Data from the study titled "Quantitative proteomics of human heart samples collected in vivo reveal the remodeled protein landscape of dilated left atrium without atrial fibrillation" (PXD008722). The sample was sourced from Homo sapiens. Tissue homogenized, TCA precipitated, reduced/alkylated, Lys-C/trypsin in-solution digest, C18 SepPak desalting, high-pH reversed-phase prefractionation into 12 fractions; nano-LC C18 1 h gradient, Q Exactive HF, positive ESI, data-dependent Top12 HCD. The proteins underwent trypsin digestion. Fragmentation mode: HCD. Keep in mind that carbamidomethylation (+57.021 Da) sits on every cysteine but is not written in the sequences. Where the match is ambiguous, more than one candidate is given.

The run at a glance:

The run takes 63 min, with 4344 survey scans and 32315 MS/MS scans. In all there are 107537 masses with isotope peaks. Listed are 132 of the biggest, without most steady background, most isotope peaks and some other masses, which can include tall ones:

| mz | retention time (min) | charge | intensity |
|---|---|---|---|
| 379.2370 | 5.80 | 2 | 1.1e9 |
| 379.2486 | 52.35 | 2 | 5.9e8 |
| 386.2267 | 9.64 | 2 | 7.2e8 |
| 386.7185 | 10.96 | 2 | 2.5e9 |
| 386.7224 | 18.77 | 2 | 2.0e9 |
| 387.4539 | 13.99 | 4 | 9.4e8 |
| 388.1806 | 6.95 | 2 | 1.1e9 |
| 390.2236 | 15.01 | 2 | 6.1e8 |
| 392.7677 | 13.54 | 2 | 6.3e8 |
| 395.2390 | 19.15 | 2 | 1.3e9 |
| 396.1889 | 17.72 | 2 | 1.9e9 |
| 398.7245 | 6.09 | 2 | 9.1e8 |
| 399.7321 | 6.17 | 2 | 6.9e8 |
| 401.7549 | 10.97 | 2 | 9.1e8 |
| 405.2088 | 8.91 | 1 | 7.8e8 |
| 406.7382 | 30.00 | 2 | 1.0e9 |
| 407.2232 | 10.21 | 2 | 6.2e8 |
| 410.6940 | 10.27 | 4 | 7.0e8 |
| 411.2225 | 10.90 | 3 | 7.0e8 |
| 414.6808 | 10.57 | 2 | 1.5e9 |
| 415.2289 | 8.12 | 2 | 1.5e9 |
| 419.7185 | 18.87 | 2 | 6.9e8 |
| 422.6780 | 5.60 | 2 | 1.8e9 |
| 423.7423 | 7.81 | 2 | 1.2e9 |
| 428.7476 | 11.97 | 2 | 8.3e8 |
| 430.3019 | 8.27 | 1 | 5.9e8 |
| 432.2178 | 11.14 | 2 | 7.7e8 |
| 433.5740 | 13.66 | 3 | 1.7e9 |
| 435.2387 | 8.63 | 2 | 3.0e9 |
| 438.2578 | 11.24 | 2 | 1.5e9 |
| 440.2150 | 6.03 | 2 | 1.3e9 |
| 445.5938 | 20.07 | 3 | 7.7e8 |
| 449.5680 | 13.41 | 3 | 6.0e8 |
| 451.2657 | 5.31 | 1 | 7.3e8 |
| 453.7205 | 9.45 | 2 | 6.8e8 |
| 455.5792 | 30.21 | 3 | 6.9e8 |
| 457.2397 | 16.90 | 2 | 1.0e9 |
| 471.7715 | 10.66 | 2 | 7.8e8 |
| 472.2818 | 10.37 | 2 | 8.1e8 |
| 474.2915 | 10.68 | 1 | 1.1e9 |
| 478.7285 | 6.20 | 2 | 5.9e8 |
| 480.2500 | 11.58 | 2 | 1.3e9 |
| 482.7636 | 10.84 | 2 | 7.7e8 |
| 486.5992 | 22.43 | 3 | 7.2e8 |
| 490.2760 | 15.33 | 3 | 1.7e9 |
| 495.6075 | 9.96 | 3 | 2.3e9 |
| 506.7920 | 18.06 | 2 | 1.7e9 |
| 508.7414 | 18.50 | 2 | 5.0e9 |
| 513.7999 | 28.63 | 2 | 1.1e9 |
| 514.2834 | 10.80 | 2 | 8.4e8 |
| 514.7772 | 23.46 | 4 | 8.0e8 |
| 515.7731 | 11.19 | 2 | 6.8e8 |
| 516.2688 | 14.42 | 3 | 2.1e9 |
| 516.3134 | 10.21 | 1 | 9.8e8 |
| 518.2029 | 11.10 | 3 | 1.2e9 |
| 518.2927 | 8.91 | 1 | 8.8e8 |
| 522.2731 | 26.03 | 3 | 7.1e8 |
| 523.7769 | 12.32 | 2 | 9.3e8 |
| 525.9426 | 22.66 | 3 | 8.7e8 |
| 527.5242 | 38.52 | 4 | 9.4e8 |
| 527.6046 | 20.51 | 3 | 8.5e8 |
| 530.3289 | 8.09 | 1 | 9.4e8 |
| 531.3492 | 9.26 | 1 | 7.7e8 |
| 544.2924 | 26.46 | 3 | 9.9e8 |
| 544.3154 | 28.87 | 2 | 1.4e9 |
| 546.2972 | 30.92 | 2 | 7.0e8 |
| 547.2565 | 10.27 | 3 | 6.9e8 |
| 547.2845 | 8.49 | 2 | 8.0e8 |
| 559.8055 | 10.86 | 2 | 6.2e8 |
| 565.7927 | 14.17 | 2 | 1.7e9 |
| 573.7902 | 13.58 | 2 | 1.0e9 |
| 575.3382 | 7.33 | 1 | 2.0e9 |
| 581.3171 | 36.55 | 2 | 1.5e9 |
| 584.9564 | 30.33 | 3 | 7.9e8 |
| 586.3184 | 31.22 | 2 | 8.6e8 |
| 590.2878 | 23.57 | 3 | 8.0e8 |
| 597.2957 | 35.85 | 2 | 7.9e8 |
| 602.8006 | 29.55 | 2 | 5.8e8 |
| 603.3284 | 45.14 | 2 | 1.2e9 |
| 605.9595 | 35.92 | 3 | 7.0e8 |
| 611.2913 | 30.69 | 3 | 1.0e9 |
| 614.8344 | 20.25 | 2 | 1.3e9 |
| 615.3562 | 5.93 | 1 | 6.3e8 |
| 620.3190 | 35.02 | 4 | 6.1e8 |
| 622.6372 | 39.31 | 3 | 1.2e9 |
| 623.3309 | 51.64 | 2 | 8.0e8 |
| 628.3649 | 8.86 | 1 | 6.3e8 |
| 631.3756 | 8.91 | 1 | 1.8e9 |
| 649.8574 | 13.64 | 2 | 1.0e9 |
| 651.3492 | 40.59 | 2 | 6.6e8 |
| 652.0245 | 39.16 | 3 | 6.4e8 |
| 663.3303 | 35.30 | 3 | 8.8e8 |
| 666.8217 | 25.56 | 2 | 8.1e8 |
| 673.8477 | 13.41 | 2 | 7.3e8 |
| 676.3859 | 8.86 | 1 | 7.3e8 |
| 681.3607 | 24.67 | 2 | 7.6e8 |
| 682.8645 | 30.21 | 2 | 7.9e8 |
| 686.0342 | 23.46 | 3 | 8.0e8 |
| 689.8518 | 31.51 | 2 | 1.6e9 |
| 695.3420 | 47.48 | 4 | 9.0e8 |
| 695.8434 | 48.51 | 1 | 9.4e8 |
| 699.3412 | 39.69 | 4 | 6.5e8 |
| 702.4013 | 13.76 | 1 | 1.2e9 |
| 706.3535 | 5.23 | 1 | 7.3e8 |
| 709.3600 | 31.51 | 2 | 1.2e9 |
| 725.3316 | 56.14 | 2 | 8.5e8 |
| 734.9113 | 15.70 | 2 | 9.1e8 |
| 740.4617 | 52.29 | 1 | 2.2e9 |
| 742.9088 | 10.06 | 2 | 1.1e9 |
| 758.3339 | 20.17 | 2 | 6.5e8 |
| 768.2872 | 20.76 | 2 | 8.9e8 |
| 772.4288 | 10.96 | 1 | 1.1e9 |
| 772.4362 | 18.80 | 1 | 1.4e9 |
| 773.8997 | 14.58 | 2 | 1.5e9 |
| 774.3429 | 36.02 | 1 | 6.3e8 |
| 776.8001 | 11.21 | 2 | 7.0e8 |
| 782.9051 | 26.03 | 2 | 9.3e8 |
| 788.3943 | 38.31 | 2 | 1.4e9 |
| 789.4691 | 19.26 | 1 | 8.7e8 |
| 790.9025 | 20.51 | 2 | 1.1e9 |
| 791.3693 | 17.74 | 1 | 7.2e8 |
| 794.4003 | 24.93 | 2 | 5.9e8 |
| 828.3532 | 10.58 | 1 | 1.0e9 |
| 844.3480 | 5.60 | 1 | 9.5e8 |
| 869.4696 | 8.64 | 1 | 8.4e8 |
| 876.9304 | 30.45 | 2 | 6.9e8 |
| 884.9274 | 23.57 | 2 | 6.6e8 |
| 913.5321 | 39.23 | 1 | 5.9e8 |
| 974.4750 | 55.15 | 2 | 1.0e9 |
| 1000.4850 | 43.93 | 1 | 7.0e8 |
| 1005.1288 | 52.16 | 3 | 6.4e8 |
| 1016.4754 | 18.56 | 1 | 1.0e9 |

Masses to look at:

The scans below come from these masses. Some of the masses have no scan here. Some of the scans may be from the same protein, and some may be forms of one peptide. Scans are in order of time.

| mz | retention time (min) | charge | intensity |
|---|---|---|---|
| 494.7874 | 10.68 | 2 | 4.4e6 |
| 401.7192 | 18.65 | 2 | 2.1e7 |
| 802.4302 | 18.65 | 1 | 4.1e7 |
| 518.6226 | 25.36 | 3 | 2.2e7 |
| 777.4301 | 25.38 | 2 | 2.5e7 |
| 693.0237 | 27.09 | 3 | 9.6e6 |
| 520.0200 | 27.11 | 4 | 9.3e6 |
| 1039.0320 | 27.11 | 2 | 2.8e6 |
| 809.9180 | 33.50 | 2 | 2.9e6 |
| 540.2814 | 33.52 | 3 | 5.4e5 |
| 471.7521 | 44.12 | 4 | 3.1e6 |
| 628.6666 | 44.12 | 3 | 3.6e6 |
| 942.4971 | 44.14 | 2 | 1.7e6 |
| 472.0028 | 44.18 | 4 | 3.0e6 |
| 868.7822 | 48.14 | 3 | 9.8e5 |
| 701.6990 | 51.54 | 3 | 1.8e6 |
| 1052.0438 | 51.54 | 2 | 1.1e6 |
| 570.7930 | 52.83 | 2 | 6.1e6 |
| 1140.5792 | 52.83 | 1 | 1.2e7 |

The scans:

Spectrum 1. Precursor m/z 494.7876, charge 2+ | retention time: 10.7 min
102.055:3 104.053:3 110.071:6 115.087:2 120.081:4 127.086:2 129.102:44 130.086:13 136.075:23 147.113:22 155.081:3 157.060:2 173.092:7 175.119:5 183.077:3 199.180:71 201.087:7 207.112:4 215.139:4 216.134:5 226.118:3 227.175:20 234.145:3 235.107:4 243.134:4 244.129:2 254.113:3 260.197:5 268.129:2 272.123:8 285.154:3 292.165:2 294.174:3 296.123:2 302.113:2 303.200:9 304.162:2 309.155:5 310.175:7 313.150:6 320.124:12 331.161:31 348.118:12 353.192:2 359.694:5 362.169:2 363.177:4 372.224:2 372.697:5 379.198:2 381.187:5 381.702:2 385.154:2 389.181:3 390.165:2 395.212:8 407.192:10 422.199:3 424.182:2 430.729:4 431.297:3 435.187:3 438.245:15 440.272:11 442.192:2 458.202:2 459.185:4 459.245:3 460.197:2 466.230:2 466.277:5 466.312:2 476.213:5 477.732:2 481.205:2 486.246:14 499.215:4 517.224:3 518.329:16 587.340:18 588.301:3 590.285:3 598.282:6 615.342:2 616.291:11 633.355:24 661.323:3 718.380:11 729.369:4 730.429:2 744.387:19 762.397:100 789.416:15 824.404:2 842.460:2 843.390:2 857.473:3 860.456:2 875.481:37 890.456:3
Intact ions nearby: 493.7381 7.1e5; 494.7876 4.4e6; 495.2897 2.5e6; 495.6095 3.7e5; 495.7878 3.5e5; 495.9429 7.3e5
Labelled peaks: immonium E = 102.06, y1-H2O = 129.10, y1-NH3 = 130.09, y1 = 147.11, a2 = 199.18, internal LE-CO = 215.14, internal SK = 216.13, b2 = 227.18, internal LE = 243.13, y3 = 303.20, internal DSK-H2O = 313.15, internal DSK = 331.16, internal SKGV = 372.22, y7-H2O 2+ = 372.70, y7 2+ = 381.70, y4 = 431.30, y8 2+ = 438.25, y5 = 518.33, y6-H2O = 615.34, y6 = 633.36, y7-H2O = 744.39, y7 = 762.40, b8 = 842.46, y8-H2O = 857.47, y8 = 875.48
Peptide: LLEDSKGVK (prob. 0.99)

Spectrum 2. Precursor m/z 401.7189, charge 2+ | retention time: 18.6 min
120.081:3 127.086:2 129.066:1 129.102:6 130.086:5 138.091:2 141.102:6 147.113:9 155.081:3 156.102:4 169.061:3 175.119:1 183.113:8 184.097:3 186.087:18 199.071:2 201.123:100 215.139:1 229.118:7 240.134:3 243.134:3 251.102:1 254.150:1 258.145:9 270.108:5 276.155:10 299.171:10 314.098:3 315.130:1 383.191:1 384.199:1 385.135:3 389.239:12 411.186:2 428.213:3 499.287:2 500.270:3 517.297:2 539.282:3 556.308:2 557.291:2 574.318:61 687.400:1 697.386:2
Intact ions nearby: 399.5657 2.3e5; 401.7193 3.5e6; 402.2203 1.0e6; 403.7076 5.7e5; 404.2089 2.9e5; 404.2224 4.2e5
Labelled peaks: y1-H2O = 129.10, y1-NH3 = 130.09, y1 = 147.11, internal GQ = 186.09, a2 = 201.12, internal LE-CO = 215.14, b2 = 229.12, internal LE = 243.13, a3 = 258.15, y2 = 276.16, internal LGQ = 299.17, y3 = 389.24, internal GQLE = 428.21, y4-H2O = 499.29, y4-NH3 = 500.27, y4 = 517.30, y5-H2O = 556.31, y5-NH3 = 557.29, y5 = 574.32, y6 = 687.40
Peptide: DLGQLEK (prob. 0.99)

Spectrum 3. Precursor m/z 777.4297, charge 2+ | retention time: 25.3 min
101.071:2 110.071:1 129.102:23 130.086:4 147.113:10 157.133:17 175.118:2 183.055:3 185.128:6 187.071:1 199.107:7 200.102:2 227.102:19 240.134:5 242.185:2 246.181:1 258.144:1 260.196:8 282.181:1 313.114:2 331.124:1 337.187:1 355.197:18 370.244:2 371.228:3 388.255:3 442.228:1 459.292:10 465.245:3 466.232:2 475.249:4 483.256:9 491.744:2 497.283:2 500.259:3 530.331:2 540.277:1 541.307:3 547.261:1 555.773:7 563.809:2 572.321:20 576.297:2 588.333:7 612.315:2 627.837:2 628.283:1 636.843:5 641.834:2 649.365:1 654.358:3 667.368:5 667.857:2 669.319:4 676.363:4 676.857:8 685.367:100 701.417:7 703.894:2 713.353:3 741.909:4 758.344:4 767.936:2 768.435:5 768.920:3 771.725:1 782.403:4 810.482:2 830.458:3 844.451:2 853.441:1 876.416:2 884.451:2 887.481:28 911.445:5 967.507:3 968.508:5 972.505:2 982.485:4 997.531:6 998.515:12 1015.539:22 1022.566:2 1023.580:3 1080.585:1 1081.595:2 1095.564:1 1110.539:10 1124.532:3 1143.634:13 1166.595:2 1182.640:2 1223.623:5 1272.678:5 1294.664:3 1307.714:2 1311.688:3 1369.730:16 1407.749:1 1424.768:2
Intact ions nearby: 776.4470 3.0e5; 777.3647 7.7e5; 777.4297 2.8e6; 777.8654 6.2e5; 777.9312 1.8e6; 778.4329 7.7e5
Labelled peaks: immonium Q = 101.07, y1-H2O = 129.10, y1-NH3 = 130.09, y1 = 147.11, a2 = 157.13, b2 = 185.13, internal GE = 187.07, internal PE-CO = 199.11, internal AQ = 200.10, internal PE = 227.10, internal EK-H2O = 240.13, y2-H2O = 242.19, internal EK = 258.14, y2 = 260.20, b3 = 282.18, internal PEK-H2O = 337.19, internal PEK = 355.20, y3-H2O = 370.24, y3-NH3 = 371.23, y3 = 388.26, internal IEAQ = 442.23, y4 = 459.29, b9-NH3 2+ = 475.25, internal PEKQ = 483.26, internal PEKQG = 540.28, y10-NH3 2+ = 563.81, y10 2+ = 572.32, y5 = 588.33, y11-H2O 2+ = 627.84, y11 2+ = 636.84, b6-H2O = 649.37, internal PEKQGE = 669.32, y12-H2O 2+ = 676.36, y12-NH3 2+ = 676.86, y12 2+ = 685.37, y6 = 701.42, y13 2+ = 741.91, precursor-NH3 2+ = 768.92, y7 = 830.46, b8 = 853.44, y8 = 887.48, y9-H2O = 997.53, y9-NH3 = 998.52, y9 = 1015.54, b10 = 1095.56, y10 = 1143.63, b11 = 1166.60, y11 = 1272.68, b12 = 1294.66, y12 = 1369.73, b13 = 1407.75
Peptide: ALPEKQGEIEAQIK (prob. 0.99)

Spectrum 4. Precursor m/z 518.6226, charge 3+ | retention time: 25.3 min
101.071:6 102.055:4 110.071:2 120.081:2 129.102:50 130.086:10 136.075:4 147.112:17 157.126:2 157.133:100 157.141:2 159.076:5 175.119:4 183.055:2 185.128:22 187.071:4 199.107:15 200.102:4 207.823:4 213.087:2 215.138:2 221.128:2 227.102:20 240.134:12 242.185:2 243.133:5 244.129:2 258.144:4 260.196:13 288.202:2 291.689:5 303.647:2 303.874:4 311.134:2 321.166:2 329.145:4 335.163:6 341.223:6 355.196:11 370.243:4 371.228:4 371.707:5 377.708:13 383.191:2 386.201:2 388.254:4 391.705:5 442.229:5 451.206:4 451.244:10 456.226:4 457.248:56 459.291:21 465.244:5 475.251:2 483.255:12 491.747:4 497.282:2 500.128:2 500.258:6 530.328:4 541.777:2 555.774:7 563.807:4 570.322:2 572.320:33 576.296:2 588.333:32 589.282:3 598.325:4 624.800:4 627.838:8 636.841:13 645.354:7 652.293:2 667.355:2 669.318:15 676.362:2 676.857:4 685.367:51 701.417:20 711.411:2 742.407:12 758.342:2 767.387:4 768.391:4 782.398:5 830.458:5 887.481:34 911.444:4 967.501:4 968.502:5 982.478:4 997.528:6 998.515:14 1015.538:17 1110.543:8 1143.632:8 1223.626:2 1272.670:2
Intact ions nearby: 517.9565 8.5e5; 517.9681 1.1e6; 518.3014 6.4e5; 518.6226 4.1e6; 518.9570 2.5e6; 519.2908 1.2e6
The same neutral mass as scan 3, in a different charge state and at about the same time. Shared peaks include scan 3's y7, y8, y9, y10, y10 2+, y11, y11 2+ and y12 2+.
Labelled peaks: immonium Q = 101.07, immonium E = 102.06, y1-H2O = 129.10, y1-NH3 = 130.09, y1 = 147.11, a2 = 157.13, internal GE-CO = 159.08, b2 = 185.13, internal GE = 187.07, internal PE-CO = 199.11, internal AQ = 200.10, internal EI-CO = 215.14, internal PE = 227.10, internal EK-H2O = 240.13, y2-H2O = 242.19, internal EI = 243.13, internal EK = 258.14, y2 = 260.20, internal EAQ-H2O = 311.13, internal EAQ = 329.15, internal PEK = 355.20, y3-H2O = 370.24, y3-NH3 = 371.23, internal EKQ = 386.20, y3 = 388.25, internal IEAQ = 442.23, y12 3+ = 457.25, y4 = 459.29, b9-NH3 2+ = 475.25, internal PEKQ = 483.26, y10-NH3 2+ = 563.81, y5-H2O = 570.32, y10 2+ = 572.32, y5 = 588.33, y11-H2O 2+ = 627.84, y11 2+ = 636.84, internal PEKQGE = 669.32, y12-H2O 2+ = 676.36, y12-NH3 2+ = 676.86, y12 2+ = 685.37, y6 = 701.42, y7 = 830.46, y8 = 887.48, y9-H2O = 997.53, y9-NH3 = 998.52, y9 = 1015.54, y10 = 1143.63, y11 = 1272.67
Peptide: ALPEKQGEIEAQIK (prob. 0.99)

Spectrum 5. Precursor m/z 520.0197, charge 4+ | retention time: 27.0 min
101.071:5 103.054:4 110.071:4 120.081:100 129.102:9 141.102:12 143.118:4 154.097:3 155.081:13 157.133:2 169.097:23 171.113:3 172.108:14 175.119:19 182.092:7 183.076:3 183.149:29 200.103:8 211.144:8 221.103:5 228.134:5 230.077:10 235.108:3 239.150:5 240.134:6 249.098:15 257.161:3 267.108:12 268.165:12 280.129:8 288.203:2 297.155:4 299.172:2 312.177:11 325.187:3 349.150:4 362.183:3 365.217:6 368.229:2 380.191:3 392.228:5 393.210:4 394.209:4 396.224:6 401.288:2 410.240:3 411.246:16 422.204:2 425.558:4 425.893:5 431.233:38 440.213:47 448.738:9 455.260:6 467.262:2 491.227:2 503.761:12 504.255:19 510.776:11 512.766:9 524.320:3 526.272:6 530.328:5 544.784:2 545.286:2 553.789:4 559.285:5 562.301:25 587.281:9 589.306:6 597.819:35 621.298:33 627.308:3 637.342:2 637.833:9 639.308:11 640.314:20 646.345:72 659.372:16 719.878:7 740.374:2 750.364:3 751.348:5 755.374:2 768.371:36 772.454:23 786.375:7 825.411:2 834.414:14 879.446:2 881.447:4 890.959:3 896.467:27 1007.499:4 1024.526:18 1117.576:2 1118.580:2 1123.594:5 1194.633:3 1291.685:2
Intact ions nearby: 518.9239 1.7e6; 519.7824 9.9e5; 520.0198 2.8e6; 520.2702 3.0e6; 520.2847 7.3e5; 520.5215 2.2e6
Labelled peaks: a1 = 101.07, immonium H = 110.07, immonium F = 120.08, internal AP-CO = 141.10, internal IG-CO = 143.12, internal AP = 169.10, internal IG = 171.11, a2 = 172.11, y1 = 175.12, b2-H2O = 182.09, b2-NH3 = 183.08, internal PI-CO = 183.15, b2 = 200.10, internal PI = 211.14, internal VQ = 228.13, internal ND = 230.08, internal QK = 257.16, internal PIG = 268.17, b3-NH3 = 280.13, b3 = 297.16, internal AVQ = 299.17, y2 = 312.18, internal PIGG = 325.19, b4-H2O = 392.23, b4-NH3 = 393.21, internal PAVQ = 396.22, b4 = 410.24, y3 = 411.25, y11 3+ = 431.23, internal PIGGD = 440.21, y7 2+ = 448.74, b5 = 467.26, y8-H2O 2+ = 503.76, y8-NH3 2+ = 504.26, y8 2+ = 512.77, internal PAVQK = 524.32, y4 = 526.27, y9-NH3 2+ = 553.79, y9 2+ = 562.30, internal PIGGDF = 587.28, y10-NH3 2+ = 589.31, y10 2+ = 597.82, b7-H2O = 621.30, y11-H2O 2+ = 637.34, y11-NH3 2+ = 637.83, b7 = 639.31, y5 = 640.31, y11 2+ = 646.35, y12 2+ = 719.88, y6-H2O = 750.36, y6-NH3 = 751.35, y6 = 768.37, b8 = 786.38, y15 2+ = 834.41, y7-NH3 = 879.45, y16 2+ = 890.96, y7 = 896.47, y8-NH3 = 1007.50, y8 = 1024.53, y9 = 1123.59, y10 = 1194.63, y11 = 1291.69
Peptide: QAPIGGDFPAVQKQNDVHR (prob. 0.99)

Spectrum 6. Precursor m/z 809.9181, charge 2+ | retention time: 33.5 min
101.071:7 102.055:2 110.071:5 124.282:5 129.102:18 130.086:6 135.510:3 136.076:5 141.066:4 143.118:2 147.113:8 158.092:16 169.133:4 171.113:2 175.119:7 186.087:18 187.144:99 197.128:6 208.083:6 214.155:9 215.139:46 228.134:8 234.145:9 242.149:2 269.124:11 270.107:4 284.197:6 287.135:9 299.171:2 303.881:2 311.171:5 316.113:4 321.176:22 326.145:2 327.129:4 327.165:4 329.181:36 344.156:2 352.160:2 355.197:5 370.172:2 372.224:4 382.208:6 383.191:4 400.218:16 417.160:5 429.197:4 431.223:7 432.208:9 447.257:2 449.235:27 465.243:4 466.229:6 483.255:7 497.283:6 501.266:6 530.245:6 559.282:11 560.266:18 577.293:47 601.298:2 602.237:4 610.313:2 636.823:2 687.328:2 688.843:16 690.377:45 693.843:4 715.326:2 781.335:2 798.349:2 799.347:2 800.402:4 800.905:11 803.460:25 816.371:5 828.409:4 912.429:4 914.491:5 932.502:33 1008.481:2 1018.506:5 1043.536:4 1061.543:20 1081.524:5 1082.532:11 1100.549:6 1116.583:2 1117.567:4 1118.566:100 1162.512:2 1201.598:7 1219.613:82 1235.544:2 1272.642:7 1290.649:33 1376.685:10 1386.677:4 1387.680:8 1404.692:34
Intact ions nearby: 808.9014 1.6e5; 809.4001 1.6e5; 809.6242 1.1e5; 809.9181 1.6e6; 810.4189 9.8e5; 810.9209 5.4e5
Labelled peaks: immonium Q = 101.07, immonium E = 102.06, y1-H2O = 129.10, y1-NH3 = 130.09, y1 = 147.11, internal NA-CO = 158.09, internal NA = 186.09, a2 = 187.14, b2-H2O = 197.13, internal IQ-CO = 214.16, b2 = 215.14, internal LN = 228.13, y2 = 234.15, internal IQ = 242.15, internal NAT-H2O = 269.12, internal NAT = 287.14, internal LNA = 299.17, b3-H2O = 311.17, internal GEE = 316.11, y3 = 321.18, internal QQS-H2O = 326.15, b3 = 329.18, internal QQS = 344.16, a4 = 372.22, b4-H2O = 382.21, b4-NH3 = 383.19, b4 = 400.22, internal TGEE = 417.16, internal GEEI = 429.20, y4-H2O = 431.22, y4-NH3 = 432.21, y4 = 449.24, b5-H2O = 483.26, b5 = 501.27, y5-H2O = 559.28, y5-NH3 = 560.27, y5 = 577.29, y11 2+ = 610.31, y12-H2O 2+ = 636.82, b7 = 687.33, y6 = 690.38, y13-H2O 2+ = 693.84, b8-NH3 = 799.35, precursor-H2O 2+ = 800.91, y7 = 803.46, b8 = 816.37, b9-NH3 = 912.43, y8-H2O = 914.49, y8 = 932.50, y9-H2O = 1043.54, y9 = 1061.54, y10-H2O = 1100.55, y10 = 1118.57, y11-H2O = 1201.60, y11 = 1219.61, y12-H2O = 1272.64, y12 = 1290.65, y13-H2O = 1386.68, y13 = 1404.69
Peptide: TLNATGEEIIQQSSK (prob. 0.99)

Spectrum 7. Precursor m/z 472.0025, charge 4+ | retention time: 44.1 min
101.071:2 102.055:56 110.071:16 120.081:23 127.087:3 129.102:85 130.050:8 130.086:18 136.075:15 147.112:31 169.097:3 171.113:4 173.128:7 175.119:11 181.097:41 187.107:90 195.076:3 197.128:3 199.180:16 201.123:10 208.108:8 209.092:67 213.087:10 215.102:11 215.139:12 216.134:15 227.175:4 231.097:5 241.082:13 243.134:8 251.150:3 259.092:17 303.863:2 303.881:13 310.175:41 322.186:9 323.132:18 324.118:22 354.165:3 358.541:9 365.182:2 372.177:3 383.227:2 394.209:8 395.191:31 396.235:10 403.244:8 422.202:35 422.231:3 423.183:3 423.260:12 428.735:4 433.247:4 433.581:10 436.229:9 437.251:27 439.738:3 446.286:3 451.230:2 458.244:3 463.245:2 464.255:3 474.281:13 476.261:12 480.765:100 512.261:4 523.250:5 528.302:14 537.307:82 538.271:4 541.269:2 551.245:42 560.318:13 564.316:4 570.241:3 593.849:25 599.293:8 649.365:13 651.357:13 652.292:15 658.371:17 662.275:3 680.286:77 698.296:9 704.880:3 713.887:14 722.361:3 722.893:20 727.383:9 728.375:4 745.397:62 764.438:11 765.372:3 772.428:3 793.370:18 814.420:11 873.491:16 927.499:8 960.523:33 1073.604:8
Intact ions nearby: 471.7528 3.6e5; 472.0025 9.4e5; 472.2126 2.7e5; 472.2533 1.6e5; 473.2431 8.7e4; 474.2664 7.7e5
Labelled peaks: a1 = 101.07, immonium E = 102.06, immonium H = 110.07, y1-H2O = 129.10, y1-NH3 = 130.09, immonium Y = 136.08, y1 = 147.11, internal LS-CO = 173.13, internal DV-CO = 187.11, internal IL-CO = 199.18, internal LS = 201.12, b2-H2O = 208.11, b2-NH3 = 209.09, internal PD = 213.09, internal DV = 215.10, internal EI-CO = 215.14, internal SK = 216.13, internal IL = 227.18, internal EE-CO = 231.10, internal EE-H2O = 241.08, internal EI = 243.13, internal HL = 251.15, internal EE = 259.09, y2 = 310.18, b3-H2O = 323.13, b3-NH3 = 324.12, internal EEI-H2O = 354.17, y9 3+ = 358.54, internal EEI = 372.18, y10 3+ = 396.24, b4-H2O = 422.20, b4-NH3 = 423.18, y3 = 423.26, y7-NH3 2+ = 428.74, internal GQHL = 436.23, y7 2+ = 437.25, y15 4+ = 439.74, y8 2+ = 480.77, y9-H2O 2+ = 528.30, y9 2+ = 537.31, b5-H2O = 551.25, y4 = 560.32, internal PDVEE = 570.24, y10 2+ = 593.85, y11-H2O 2+ = 649.37, y11 2+ = 658.37, b6-H2O = 680.29, b6 = 698.30, y12-H2O 2+ = 713.89, b13-H2O 2+ = 722.36, y12 2+ = 722.89, y6-NH3 = 728.38, y6 = 745.40, y13 2+ = 772.43, b7-H2O = 793.37, y7 = 873.49, y8 = 960.52, y9 = 1073.60
Peptide: QPDVEEILSKGQHLYK at M+1 (prob. 0.99)

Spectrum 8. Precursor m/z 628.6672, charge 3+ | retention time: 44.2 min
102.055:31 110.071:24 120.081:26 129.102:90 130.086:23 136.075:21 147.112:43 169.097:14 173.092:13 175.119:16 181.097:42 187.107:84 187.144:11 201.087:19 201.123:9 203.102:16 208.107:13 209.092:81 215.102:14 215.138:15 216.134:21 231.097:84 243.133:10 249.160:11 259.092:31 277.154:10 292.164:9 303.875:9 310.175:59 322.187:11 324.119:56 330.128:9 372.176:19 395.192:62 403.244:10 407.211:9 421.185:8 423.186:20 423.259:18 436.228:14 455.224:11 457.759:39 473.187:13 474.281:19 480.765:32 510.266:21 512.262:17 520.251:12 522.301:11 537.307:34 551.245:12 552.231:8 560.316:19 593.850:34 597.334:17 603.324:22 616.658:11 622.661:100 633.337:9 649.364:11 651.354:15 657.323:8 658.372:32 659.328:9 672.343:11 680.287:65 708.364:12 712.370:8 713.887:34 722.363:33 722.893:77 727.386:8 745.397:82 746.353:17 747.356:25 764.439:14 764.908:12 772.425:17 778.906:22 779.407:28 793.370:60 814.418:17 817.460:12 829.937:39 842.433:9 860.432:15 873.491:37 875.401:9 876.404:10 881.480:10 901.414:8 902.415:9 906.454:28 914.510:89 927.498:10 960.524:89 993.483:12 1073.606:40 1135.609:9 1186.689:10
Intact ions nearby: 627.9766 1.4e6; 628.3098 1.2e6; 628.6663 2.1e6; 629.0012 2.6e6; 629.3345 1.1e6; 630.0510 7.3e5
Labelled peaks: immonium E = 102.06, immonium H = 110.07, y1-H2O = 129.10, y1-NH3 = 130.09, immonium Y = 136.08, y1 = 147.11, internal DV-CO = 187.11, internal LS = 201.12, b2-H2O = 208.11, b2-NH3 = 209.09, internal DV = 215.10, internal EI-CO = 215.14, internal SK = 216.13, internal EE-CO = 231.10, internal EI = 243.13, internal LY-CO = 249.16, internal EE = 259.09, internal LY = 277.15, y2-H2O = 292.16, y2 = 310.18, b3-NH3 = 324.12, internal EEI = 372.18, b4-NH3 = 423.19, y3 = 423.26, internal GQHL = 436.23, internal DVEE = 473.19, y8 2+ = 480.77, y9 2+ = 537.31, b5-H2O = 551.25, b5-NH3 = 552.23, y4 = 560.32, y10 2+ = 593.85, precursor-H2O 3+ = 622.66, y11-H2O 2+ = 649.36, y11 2+ = 658.37, b6-H2O = 680.29, y12-H2O 2+ = 713.89, b13-H2O 2+ = 722.36, y12 2+ = 722.89, y6 = 745.40, y13 2+ = 772.43, b14-H2O 2+ = 778.91, b14-H2O 2+ isotope = 779.41, b7-H2O = 793.37, y14 2+ = 829.94, b15-H2O 2+ = 860.43, y7 = 873.49, b8-H2O = 906.45, y8 = 960.52, b9-H2O = 993.48, y9 = 1073.61, y10 = 1186.69
Peptide: QPDVEEILSKGQHLYK (prob. 0.99)

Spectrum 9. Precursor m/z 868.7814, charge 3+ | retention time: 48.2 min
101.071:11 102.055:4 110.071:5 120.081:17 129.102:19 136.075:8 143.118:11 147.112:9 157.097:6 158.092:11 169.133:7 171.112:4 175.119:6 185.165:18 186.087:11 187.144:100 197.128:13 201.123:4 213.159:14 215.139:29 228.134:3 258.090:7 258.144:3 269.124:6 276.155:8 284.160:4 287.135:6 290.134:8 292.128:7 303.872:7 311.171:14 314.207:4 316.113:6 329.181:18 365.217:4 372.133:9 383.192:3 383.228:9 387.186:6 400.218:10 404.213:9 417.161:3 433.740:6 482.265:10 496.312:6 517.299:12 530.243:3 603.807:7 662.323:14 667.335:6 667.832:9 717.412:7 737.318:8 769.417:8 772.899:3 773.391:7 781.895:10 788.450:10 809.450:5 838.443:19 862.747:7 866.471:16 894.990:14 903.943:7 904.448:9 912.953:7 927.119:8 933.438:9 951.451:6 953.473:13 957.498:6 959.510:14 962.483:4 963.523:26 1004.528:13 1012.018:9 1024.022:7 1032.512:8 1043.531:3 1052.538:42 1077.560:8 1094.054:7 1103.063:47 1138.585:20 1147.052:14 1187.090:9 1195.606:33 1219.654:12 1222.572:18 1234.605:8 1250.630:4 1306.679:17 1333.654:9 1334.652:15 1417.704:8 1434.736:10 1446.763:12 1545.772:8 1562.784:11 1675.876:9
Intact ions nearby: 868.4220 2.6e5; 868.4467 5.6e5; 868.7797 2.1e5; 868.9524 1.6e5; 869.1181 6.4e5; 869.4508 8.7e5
Against scan 6, the neutral mass is about 985.50 Da heavier. Shared peaks include that scan's b2, b3, b4 and y1. Shifted by that mass: scan 6's y2 to 1219.65 (y11 here), y3 to 1306.68 (y12 here), y4 to 1434.74 (y13 here), y5 to 1562.78 (y14 here), y6 to 1675.88 (y15 here).
Labelled peaks: immonium Q = 101.07, immonium E = 102.06, y1-H2O = 129.10, y1 = 147.11, internal NA-CO = 158.09, internal NA = 186.09, a2 = 187.14, b2-H2O = 197.13, internal SI = 201.12, b2 = 215.14, internal LN = 228.13, y2-H2O = 258.14, internal NAT-H2O = 269.12, y2 = 276.16, internal NAT = 287.14, b3-H2O = 311.17, internal SIL = 314.21, internal GEE = 316.11, b3 = 329.18, b4-NH3 = 383.19, y3-NH3 = 387.19, b4 = 400.22, y3 = 404.21, internal TGEE = 417.16, y4 = 517.30, y6 = 717.41, y14-H2O 2+ = 772.90, y14-NH3 2+ = 773.39, y14 2+ = 781.90, y7 = 788.45, y15 2+ = 838.44, y16 2+ = 894.99, y17 2+ = 959.51, y9 = 1004.53, y18 2+ = 1024.02, y19-H2O 2+ = 1043.53, y19 2+ = 1052.54, y20-H2O 2+ = 1094.05, y20 2+ = 1103.06, y21 2+ = 1138.59, y22-NH3 2+ = 1187.09, y22 2+ = 1195.61, y11 = 1219.65, y12 = 1306.68, y13-NH3 = 1417.70, y13 = 1434.74, y14-NH3 = 1545.77, y14 = 1562.78, y15 = 1675.88
Peptide: TLNATGEEIIQQSSKTDASILQEK (prob. 0.99)

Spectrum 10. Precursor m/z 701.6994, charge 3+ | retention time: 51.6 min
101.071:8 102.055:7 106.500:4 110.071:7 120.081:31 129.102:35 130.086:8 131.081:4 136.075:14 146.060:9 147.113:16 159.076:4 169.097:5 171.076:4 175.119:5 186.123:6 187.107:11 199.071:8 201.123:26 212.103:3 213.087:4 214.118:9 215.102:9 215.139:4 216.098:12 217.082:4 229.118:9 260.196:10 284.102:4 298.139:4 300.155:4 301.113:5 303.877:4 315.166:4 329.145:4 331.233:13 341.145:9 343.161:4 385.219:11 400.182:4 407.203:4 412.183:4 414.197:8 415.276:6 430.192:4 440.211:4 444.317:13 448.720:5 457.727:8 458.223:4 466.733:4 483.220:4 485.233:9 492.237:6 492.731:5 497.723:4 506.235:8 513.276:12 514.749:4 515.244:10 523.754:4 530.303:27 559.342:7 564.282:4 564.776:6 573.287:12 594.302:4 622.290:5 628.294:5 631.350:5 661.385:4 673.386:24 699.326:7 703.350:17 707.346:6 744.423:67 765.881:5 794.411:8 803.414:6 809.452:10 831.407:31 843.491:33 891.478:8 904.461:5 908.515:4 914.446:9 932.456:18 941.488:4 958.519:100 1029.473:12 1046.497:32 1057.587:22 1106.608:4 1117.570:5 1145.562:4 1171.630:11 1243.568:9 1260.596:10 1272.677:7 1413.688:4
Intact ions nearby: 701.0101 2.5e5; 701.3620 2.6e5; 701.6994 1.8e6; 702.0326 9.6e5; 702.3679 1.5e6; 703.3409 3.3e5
Labelled peaks: immonium Q = 101.07, y1-H2O = 129.10, y1-NH3 = 130.09, y1 = 147.11, internal NV-CO = 186.12, internal VD-CO = 187.11, a2 = 201.12, internal NV = 214.12, internal VD = 215.10, internal TN = 216.10, b2 = 229.12, y2 = 260.20, internal DLA = 300.16, internal AND = 301.11, internal TNV = 315.17, internal NVD = 329.15, y3 = 331.23, internal NDL = 343.16, b3 = 385.22, internal DVAN = 400.18, b6-H2O 2+ = 407.20, internal ANDL = 414.20, internal TNVD = 430.19, y4 = 444.32, b7-H2O 2+ = 457.73, b7-NH3 2+ = 458.22, b7 2+ = 466.73, b4 = 513.28, b8-H2O 2+ = 514.75, b8-NH3 2+ = 515.24, b8 2+ = 523.75, y5 = 559.34, b9-H2O 2+ = 564.28, b9-NH3 2+ = 564.78, b9 2+ = 573.29, b10-NH3 2+ = 622.29, y6 = 673.39, b5 = 703.35, b12-NH3 2+ = 707.35, y7 = 744.42, a6 = 803.41, b6 = 831.41, y8 = 843.49, a7 = 904.46, b7-H2O = 914.45, b7 = 932.46, y9-NH3 = 941.49, y9 = 958.52, b8-NH3 = 1029.47, b8 = 1046.50, y10 = 1057.59, a9 = 1117.57, b9 = 1145.56, y11 = 1171.63, b10-NH3 = 1243.57, b10 = 1260.60, y12 = 1272.68
Peptide: DLRQW(+3.99)QTNVDVANDLALK (prob. 0.90)

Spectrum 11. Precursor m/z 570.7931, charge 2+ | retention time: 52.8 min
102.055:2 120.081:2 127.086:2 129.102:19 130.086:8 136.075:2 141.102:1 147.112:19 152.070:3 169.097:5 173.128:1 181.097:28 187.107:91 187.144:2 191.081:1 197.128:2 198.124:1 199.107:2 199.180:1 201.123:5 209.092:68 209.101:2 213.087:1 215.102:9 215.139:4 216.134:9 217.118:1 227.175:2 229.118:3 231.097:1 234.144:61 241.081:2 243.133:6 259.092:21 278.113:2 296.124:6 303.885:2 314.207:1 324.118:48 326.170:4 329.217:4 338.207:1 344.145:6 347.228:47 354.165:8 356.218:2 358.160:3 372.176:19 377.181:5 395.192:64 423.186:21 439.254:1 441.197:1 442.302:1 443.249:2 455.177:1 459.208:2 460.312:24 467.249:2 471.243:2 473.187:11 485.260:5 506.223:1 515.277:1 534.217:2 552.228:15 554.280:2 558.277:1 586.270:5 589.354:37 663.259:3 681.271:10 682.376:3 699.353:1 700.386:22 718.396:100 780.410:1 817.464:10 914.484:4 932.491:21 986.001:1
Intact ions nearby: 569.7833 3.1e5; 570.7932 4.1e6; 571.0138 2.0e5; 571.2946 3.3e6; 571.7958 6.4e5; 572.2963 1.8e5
Labelled peaks: immonium E = 102.06, y1-H2O = 129.10, y1-NH3 = 130.09, y1 = 147.11, internal LS-CO = 173.13, a2 = 181.10, internal DV-CO = 187.11, b2-H2O = 191.08, internal IL-CO = 199.18, internal LS = 201.12, b2 = 209.09, internal PD = 213.09, internal DV = 215.10, internal EI-CO = 215.14, y2-H2O = 216.13, y2-NH3 = 217.12, internal IL = 227.18, internal VE = 229.12, internal EE-CO = 231.10, y2 = 234.14, internal EE-H2O = 241.08, internal EI = 243.13, internal EE = 259.09, a3 = 296.12, internal ILS = 314.21, b3 = 324.12, y3-H2O = 329.22, internal EIL-H2O = 338.21, internal DVE = 344.15, y3 = 347.23, internal EEI-H2O = 354.17, internal EIL = 356.22, internal VEE = 358.16, internal EEI = 372.18, a4 = 395.19, b4 = 423.19, internal PDVE = 441.20, y4-H2O = 442.30, internal EILS = 443.25, y4 = 460.31, internal VEEI = 471.24, internal DVEE = 473.19, internal EEIL = 485.26, y9 2+ = 515.28, b5-H2O = 534.22, b5 = 552.23, y5 = 589.35, b6-H2O = 663.26, b6 = 681.27, y6-H2O = 700.39, y6 = 718.40, y7 = 817.46, y8-H2O = 914.48, y8 = 932.49
Peptide: (-17.03)-QPDVEEILSK (prob. 0.99)

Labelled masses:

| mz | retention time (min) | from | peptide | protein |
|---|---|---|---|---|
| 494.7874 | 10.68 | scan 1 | LLEDSKGVK | DMD |
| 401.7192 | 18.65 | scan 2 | DLGQLEK | DMD |
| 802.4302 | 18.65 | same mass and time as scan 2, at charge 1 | DLGQLEK | DMD |
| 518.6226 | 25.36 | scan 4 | ALPEKQGEIEAQIK | DMD |
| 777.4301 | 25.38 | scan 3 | ALPEKQGEIEAQIK | DMD |
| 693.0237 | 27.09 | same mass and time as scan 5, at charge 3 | QAPIGGDFPAVQKQNDVHR | DMD |
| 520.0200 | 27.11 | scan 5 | QAPIGGDFPAVQKQNDVHR | DMD |
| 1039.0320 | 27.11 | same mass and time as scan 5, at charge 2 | QAPIGGDFPAVQKQNDVHR | DMD |
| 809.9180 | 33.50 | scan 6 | TLNATGEEIIQQSSK | DMD |
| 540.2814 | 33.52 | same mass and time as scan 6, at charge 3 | TLNATGEEIIQQSSK | DMD |
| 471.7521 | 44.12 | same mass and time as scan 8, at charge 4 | QPDVEEILSKGQHLYK | DMD |
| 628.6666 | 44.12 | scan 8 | QPDVEEILSKGQHLYK | DMD |
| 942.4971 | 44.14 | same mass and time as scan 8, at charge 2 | QPDVEEILSKGQHLYK | DMD |
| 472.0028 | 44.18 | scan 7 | QPDVEEILSKGQHLYK at M+1 | DMD |
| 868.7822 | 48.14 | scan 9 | TLNATGEEIIQQSSKTDASILQEK | DMD |
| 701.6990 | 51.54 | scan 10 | DLRQW(+3.99)QTNVDVANDLALK | DMD |
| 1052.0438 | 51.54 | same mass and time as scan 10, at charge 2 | DLRQW(+3.99)QTNVDVANDLALK | DMD |
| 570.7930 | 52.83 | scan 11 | (-17.03)-QPDVEEILSK | DMD |
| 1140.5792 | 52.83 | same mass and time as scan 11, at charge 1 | (-17.03)-QPDVEEILSK | DMD |

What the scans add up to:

- Scans 1, 2, 3, 4, 5, 6, 7, 8, 9, 10 and 11: 9 peptides of Dystrophin (DMD, P11532). These scans cover residues 2161-2184, 2308-2328, 2376-2391, 2629-2646, 2724-2732 and 2831-2849 of its 3685 residues.